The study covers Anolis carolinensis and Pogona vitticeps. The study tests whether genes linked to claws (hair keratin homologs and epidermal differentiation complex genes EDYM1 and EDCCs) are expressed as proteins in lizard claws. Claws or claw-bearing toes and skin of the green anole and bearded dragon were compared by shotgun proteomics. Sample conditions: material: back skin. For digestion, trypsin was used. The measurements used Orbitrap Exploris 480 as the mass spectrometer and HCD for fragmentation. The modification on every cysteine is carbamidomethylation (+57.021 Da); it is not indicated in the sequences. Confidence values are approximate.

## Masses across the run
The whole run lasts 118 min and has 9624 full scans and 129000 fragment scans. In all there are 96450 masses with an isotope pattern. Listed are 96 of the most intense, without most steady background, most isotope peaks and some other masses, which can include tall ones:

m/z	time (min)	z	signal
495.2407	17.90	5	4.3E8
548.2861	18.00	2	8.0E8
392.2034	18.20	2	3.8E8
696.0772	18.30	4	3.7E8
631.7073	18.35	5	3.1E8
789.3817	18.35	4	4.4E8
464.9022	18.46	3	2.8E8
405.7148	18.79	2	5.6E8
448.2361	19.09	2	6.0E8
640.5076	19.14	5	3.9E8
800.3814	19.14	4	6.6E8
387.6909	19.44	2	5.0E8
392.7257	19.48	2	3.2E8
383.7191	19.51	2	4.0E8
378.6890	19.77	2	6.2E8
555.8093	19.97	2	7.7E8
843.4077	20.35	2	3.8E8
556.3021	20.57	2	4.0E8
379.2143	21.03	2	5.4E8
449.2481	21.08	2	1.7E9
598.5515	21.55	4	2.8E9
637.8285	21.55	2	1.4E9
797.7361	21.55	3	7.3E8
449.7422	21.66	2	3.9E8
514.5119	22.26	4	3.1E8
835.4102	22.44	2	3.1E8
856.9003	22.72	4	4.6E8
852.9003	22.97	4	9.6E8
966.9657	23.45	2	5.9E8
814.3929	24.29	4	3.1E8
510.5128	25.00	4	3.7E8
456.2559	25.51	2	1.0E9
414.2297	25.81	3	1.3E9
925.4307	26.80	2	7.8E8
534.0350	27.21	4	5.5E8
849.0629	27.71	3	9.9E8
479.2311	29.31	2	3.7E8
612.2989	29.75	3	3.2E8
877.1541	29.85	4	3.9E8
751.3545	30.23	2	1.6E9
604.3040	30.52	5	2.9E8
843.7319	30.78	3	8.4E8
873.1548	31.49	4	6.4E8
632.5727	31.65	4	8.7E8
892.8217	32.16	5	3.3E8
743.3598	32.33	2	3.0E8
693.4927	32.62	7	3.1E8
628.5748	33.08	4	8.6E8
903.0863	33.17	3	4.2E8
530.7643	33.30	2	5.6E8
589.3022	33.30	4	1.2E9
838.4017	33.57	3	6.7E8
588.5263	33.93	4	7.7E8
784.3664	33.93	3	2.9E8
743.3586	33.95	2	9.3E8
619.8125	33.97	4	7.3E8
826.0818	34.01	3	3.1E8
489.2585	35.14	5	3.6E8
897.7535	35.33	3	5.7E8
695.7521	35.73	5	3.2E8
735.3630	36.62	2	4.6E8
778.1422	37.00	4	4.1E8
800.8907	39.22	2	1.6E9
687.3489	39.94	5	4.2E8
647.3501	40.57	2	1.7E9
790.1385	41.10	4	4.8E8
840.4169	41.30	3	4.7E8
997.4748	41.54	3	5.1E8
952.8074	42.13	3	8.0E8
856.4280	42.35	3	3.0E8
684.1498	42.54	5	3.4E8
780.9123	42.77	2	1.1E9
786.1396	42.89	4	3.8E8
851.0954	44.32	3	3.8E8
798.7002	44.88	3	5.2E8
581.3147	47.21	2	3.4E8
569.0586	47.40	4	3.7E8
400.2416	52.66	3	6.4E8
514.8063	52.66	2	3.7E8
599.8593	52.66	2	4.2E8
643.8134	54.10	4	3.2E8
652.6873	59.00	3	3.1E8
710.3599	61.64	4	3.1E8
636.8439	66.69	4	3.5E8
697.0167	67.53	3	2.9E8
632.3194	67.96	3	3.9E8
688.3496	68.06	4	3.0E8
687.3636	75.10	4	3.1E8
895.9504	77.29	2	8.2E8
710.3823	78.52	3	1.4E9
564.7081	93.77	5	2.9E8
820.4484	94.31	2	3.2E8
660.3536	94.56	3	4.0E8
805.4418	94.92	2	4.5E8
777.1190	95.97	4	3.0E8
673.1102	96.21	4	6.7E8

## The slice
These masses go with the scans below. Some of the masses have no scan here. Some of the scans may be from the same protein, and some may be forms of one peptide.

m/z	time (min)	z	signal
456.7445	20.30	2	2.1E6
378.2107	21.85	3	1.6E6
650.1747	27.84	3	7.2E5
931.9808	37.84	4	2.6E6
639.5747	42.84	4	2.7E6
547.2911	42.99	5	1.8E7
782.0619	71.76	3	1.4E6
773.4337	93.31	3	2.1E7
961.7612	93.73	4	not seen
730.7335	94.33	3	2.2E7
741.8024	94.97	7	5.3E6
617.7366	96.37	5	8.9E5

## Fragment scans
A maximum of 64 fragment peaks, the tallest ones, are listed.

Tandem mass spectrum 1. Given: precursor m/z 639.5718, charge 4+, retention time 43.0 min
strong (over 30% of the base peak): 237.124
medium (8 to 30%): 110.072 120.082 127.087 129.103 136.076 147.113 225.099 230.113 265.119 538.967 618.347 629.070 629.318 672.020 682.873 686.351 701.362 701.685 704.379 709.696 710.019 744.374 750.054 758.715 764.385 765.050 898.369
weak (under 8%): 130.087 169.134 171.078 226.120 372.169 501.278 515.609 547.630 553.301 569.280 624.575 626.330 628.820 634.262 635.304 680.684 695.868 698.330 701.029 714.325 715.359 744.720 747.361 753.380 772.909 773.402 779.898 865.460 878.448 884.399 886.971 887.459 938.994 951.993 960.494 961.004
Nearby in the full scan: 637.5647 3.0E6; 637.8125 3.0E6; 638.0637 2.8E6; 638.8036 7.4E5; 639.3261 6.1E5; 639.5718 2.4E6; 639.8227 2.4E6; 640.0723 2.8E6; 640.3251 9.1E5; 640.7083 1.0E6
Matches:
- TYFSHFDLHENSPQIRAHGK(carb)K: 0.25
Protein: Hemoglobin subunit alpha-1-like (LOC110089136, A0ABM5F137) (or a close relative), if the peptide is right
Peak assignments: 110.07 Imm-H, 120.08 Imm-F, 129.10 y1-H2O, 130.09 y1-NH3, 136.08 Imm-Y, 147.11 y1, 225.10 internal SH, 226.12 internal PQ, 237.12 a2, 265.12 b2, 372.17 internal FSH, 515.61 y13+++, 553.30 y14+++, 635.30 precursor-NH3++++, 686.35 y17+++, 695.87 y12-NH3++, 704.38 y12++, 715.36 y18+++, 764.39 y19+++, 772.91 y13++, 878.45 y15-NH3++, 886.97 y15++, 898.37 b7, 951.99 y16-NH3++, 960.49 y16++, 961.00 y16++ isotope

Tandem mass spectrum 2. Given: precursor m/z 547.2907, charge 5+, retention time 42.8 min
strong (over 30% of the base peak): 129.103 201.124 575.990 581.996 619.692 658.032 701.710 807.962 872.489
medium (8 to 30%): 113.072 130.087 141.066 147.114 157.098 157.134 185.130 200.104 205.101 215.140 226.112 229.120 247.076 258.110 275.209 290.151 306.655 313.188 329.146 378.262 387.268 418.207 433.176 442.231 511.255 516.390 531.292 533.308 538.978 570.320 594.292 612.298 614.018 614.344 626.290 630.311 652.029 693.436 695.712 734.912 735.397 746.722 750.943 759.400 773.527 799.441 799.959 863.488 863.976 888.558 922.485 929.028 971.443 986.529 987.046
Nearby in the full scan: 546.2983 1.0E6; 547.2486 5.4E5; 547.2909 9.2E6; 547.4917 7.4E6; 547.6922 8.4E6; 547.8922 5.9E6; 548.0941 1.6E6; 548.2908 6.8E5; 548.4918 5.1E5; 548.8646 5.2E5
Matches: not identified

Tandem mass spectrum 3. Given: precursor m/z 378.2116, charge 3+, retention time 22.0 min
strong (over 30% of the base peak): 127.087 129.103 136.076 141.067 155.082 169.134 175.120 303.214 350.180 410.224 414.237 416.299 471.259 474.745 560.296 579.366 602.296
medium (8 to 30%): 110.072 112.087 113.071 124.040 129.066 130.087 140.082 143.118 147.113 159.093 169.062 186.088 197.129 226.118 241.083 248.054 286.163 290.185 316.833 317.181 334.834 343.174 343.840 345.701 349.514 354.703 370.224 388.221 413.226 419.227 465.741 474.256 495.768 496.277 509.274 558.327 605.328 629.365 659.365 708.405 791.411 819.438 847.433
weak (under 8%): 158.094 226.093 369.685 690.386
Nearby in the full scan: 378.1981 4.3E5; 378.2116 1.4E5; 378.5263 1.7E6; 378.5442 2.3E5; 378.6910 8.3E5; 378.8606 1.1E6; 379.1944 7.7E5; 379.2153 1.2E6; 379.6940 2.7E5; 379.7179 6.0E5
Matches: no peptide assigned

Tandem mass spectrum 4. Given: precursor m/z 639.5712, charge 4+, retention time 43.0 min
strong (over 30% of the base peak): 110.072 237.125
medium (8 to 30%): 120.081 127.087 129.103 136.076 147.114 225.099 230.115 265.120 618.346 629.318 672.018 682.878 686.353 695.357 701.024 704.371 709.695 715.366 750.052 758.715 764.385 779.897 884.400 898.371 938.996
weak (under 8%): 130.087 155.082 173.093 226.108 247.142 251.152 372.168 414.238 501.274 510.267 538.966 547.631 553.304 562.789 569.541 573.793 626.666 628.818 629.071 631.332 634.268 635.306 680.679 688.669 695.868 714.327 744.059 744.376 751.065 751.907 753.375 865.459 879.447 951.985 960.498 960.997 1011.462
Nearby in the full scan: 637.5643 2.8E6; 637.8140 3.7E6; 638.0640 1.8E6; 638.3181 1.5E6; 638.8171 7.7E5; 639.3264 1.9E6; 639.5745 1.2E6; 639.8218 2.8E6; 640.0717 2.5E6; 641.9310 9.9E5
Matches:
- TYFSHFDLHENSPQIRAHGK(carb)K: 0.25
Protein: Hemoglobin subunit alpha-1-like (LOC110089136, A0ABM5F137) (or a close relative), if the peptide is right
Peak assignments: 110.07 Imm-H, 120.08 Imm-F, 129.10 y1-H2O, 130.09 y1-NH3, 136.08 Imm-Y, 147.11 y1, 225.10 internal SH, 237.13 a2, 251.15 internal LH, 265.12 b2, 372.17 internal FSH, 553.30 y14+++, 635.31 precursor-NH3++++, 686.35 y17+++, 695.87 y12-NH3++, 704.37 y12++, 715.37 y18+++, 764.39 y19+++, 898.37 b7, 951.99 y16-NH3++, 960.50 y16++, 961.00 y16++ isotope, 1011.46 b8

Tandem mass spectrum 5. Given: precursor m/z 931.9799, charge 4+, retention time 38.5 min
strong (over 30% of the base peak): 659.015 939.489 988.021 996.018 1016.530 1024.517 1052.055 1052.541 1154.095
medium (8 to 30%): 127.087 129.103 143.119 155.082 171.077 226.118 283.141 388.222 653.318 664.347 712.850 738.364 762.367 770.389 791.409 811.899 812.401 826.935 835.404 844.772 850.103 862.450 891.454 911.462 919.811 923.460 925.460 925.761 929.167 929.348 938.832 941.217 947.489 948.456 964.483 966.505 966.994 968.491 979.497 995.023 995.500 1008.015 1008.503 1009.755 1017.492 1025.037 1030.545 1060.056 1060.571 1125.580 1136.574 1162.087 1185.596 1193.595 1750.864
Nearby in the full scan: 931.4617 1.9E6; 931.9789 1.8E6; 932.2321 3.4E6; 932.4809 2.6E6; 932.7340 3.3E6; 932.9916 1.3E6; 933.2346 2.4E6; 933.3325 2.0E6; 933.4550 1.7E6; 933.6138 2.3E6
Matches: none found

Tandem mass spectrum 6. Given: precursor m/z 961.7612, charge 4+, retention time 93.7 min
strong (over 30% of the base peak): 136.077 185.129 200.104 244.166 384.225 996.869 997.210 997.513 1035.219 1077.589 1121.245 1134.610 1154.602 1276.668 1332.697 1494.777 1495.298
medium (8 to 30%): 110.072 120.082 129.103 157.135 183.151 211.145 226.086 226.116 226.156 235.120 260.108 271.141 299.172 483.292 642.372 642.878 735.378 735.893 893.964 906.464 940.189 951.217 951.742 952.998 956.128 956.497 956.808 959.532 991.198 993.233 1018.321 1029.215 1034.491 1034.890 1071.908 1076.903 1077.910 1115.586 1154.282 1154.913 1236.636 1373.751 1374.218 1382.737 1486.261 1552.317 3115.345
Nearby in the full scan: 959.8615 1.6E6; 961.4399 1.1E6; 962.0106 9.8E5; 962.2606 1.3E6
Matches:
- LAAQVMQNPQVLAALQERLDNAPHTPSSYIETLPK: 0.90
Protein: Nucleosome assembly protein 1-like 4 isoform X2 (NAP1L4, A0A6J0TDX0)
Peak assignments: 110.07 Imm-H, 129.10 y1-H2O, 136.08 Imm-Y, 157.14 a2, 185.13 b2, 226.16 y2-H2O, 244.17 y2, 271.14 internal AAQ, 299.17 internal AQV, 384.23 b4, 483.29 b5, 735.38 y13++, 996.87 y27+++, 997.21 y27+++ isotope, 1034.89 y28+++, 1035.22 y28+++ isotope, 1121.25 y30+++, 1134.61 y10, 1154.28 y31+++, 1236.64 b23++, 1276.67 b12-NH3, 1332.70 y24++, 1373.75 y25-NH3++, 1486.26 y27-NH3++, 1494.78 y27++

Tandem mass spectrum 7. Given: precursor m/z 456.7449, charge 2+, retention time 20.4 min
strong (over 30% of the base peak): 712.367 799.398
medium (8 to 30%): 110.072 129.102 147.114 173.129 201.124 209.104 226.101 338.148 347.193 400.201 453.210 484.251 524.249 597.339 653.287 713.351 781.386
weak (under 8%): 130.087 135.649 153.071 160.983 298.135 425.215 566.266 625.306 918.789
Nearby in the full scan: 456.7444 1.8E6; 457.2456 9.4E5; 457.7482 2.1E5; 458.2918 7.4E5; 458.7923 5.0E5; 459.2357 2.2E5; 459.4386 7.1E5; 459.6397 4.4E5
Matches:
- LSDLHAEK: 0.99
Protein: Hemoglobin subunit alpha-1-like (LOC110089136, A0ABM5F137) (or a close relative)
Peak assignments: 110.07 Imm-H, 129.10 y1-H2O, 130.09 y1-NH3, 147.11 y1, 173.13 a2, 201.12 b2, 209.10 internal HA, 298.14 b3-H2O, 338.15 internal HAE, 347.19 y3, 400.20 y7++, 453.21 internal SDLH, 484.25 y4, 597.34 y5, 712.37 y6, 781.39 y7-H2O, 799.40 y7

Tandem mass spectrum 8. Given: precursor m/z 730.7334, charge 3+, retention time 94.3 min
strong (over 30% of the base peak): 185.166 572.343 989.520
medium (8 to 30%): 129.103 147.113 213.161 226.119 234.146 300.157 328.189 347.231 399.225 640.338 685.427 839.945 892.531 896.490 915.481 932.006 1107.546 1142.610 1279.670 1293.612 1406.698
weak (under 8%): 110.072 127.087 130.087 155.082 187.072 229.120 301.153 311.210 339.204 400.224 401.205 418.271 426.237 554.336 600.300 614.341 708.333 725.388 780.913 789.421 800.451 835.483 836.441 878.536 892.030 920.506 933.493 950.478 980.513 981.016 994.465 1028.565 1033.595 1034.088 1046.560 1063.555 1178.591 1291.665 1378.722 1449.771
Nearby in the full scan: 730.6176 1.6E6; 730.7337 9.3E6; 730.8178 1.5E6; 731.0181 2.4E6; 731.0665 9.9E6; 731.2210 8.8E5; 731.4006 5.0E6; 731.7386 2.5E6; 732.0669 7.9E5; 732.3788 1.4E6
Matches:
- VIDALTQAVHNLDDIPGALSK: 0.99
Protein: Hemoglobin subunit alpha-1-like (LOC110089136, A0ABM5F137) (or a close relative)
Peak assignments: 110.07 Imm-H, 127.09 internal PG-CO, 129.10 y1-H2O, 130.09 y1-NH3, 147.11 y1, 155.08 internal PG, 185.17 a2, 187.07 internal DA, 213.16 b2, 226.12 internal PGA, 229.12 internal ID, 234.15 y2, 300.16 internal IDA, 301.15 internal TQA, 328.19 b3, 339.20 internal IPGA, 347.23 y3, 399.23 b4, 400.22 internal TQAV, 401.21 internal DALT, 418.27 y4, 426.24 internal PGALS, 554.34 y6-H2O, 572.34 y6, 640.34 y12++, 685.43 y7, 725.39 y14++, 780.91 y15-NH3++, 789.42 y15++, 800.45 y8, 839.95 y16++, 896.49 y17++, 915.48 y9, 932.01 y18++, 980.51 y19-H2O++, 981.02 y19-NH3++, 989.52 y19++, 1028.57 y10, 1142.61 y11, 1279.67 y12, 1449.77 y14

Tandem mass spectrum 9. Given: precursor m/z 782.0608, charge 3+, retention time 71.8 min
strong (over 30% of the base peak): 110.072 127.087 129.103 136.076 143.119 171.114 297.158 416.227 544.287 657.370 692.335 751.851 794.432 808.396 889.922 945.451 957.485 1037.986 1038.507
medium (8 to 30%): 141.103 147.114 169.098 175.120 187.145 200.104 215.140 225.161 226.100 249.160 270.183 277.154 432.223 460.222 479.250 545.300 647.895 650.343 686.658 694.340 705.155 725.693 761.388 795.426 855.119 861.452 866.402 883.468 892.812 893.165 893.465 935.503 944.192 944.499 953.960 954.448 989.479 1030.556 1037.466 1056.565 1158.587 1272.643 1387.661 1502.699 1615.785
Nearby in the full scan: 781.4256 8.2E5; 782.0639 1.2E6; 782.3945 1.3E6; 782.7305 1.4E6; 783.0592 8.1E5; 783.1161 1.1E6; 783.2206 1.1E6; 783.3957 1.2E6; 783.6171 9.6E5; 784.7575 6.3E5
Matches:
- AVVPAQYLDDDTVYHLQPSGR: 0.99
Protein: S-adenosylmethionine synthase (LOC110072146, A0A6J0SHU8)
Peak assignments: 110.07 Imm-H, 136.08 Imm-Y, 141.10 internal PA-CO, 143.12 a2, 169.10 internal PA, 171.11 b2, 175.12 y1, 200.10 y4-NH3++, 249.16 internal YL-CO, 270.18 b3, 277.15 internal YL, 297.16 internal PAQ, 416.23 y4, 460.22 internal PAQY, 479.25 y8++, 544.29 y5, 657.37 y6, 692.34 y18+++, 694.34 y12++, 751.85 y13++, 794.43 y7, 808.40 y14++, 889.92 y15++, 945.45 y16-NH3++, 953.96 y16++, 957.49 y8, 989.48 y17++, 1037.99 y18++, 1056.57 y9, 1272.64 y11, 1502.70 y13, 1615.79 y14

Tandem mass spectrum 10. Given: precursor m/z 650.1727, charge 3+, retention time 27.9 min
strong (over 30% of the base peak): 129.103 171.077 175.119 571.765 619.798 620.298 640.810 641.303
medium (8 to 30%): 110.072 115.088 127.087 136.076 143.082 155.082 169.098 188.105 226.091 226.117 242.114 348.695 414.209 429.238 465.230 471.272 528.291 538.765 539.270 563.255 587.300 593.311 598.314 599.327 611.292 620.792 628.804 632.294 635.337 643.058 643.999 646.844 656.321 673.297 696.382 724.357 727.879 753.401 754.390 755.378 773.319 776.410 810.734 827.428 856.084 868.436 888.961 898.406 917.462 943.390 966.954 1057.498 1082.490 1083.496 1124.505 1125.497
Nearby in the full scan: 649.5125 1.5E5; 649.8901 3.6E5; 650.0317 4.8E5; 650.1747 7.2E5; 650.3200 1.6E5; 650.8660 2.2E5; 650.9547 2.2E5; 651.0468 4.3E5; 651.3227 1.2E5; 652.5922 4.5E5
Matches: unidentified

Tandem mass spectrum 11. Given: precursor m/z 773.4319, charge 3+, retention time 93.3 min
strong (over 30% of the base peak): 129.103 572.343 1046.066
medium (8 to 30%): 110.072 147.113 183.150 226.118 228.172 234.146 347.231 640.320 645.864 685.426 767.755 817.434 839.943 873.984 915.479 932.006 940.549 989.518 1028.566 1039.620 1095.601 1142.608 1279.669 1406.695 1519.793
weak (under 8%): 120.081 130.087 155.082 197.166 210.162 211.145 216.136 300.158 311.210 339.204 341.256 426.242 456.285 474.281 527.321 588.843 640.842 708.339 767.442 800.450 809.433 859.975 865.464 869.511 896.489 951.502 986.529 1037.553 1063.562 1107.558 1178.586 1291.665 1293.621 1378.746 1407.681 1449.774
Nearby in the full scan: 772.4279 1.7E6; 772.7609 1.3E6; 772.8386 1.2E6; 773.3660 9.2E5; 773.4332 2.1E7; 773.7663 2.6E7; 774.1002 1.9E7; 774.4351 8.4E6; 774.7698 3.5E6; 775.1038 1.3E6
Compared with scan 8, the neutral mass is about 128.10 Da heavier. The peaks in common include scan 8's y10, y11, y12, y14, y16++, y17++, y18++ and y19++. Moved by the same mass: that scan's b2 to 341.26 (b3 here), b3 to 456.29 (b4 here), b4 to 527.32 (b5 here).
Matches:
- KVIDALTQAVHNLDDIPGALSK: 0.99
Protein: Hemoglobin subunit alpha-1-like (LOC110089136, A0ABM5F137) (or a close relative)
Peak assignments: 110.07 Imm-H, 129.10 y1-H2O, 130.09 y1-NH3, 147.11 y1, 155.08 internal PG, 210.16 b2-H2O, 211.15 b2-NH3, 216.14 y2-H2O, 226.12 internal PGA, 228.17 b2, 234.15 y2, 300.16 internal IDA, 339.20 internal IPGA, 341.26 b3, 347.23 y3, 456.29 b4, 527.32 b5, 572.34 y6, 588.84 b11++, 645.86 b12++, 685.43 y7, 767.76 precursor-NH3+++, 800.45 y8, 817.43 b15++, 839.94 y16++, 865.46 b16-NH3++, 869.51 b8, 873.98 b16++, 896.49 y17++, 915.48 y9, 932.01 y18++, 940.55 b9, 986.53 b19++, 989.52 y19++, 1028.57 y10, 1037.55 y20-NH3++, 1039.62 b10, 1046.07 y20++, 1095.60 y21++, 1142.61 y11, 1279.67 y12, 1378.75 y13, 1449.77 y14

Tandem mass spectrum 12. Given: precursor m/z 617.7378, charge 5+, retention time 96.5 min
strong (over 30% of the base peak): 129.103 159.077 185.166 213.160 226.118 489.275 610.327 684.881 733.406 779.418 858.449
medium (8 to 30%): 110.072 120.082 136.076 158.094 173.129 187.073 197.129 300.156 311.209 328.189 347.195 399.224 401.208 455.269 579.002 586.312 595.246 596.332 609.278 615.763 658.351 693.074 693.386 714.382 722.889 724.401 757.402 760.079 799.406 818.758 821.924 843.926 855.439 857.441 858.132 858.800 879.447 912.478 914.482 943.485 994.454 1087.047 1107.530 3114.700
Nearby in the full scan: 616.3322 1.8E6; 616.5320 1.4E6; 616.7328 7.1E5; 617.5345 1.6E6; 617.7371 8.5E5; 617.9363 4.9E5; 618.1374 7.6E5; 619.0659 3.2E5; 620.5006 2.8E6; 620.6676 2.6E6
Matches:
- VIDALTQAVHNLDDIPGALSKLSDLHAEK isolated at M+1: 0.85
Protein: Hemoglobin subunit alpha-1-like (LOC110089136, A0ABM5F137) (or a close relative)
Peak assignments: 110.07 Imm-H, 129.10 y1-H2O, 185.17 a2, 213.16 b2, 226.12 internal PGA, 300.16 internal IDA, 328.19 b3, 347.20 y3, 399.22 b4, 401.21 internal DALT, 489.28 y14+++, 684.88 y13++, 724.40 b7-NH3, 733.41 y14++, 799.41 y7, 858.13 y24+++, 858.45 b16++, 912.48 y8, 1087.05 y20++

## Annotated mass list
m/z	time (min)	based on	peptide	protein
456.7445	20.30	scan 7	LSDLHAEK	Hemoglobin subunit alpha-1-like (A0ABM5F137) (or a close relative)
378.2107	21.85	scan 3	not assigned	-
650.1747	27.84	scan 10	not assigned	-
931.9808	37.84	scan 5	not assigned	-
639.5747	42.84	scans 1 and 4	TYFSHFDLHENSPQIRAHGK(carb)K (only a guess)	Hemoglobin subunit alpha-1-like (A0ABM5F137) (or a close relative), if the peptide is right
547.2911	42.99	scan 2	not assigned	-
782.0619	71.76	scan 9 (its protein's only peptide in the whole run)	AVVPAQYLDDDTVYHLQPSGR	S-adenosylmethionine synthase (A0A6J0SHU8) (rests on one peptide)
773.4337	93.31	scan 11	KVIDALTQAVHNLDDIPGALSK	Hemoglobin subunit alpha-1-like (A0ABM5F137) (or a close relative)
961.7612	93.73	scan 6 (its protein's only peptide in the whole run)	LAAQVMQNPQVLAALQERLDNAPHTPSSYIETLPK	NAP1L4 (rests on one peptide)
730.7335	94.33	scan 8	VIDALTQAVHNLDDIPGALSK	Hemoglobin subunit alpha-1-like (A0ABM5F137) (or a close relative)
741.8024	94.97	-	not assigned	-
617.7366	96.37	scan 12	VIDALTQAVHNLDDIPGALSKLSDLHAEK isolated at M+1	Hemoglobin subunit alpha-1-like (A0ABM5F137) (or a close relative)

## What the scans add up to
- Scans 7, 8, 11 and 12: 4 peptides of Hemoglobin subunit alpha-1-like (LOC110089136, A0ABM5F137). These scans cover residues 62-91 of its 142 residues. Scans 1 and 4 may belong here too.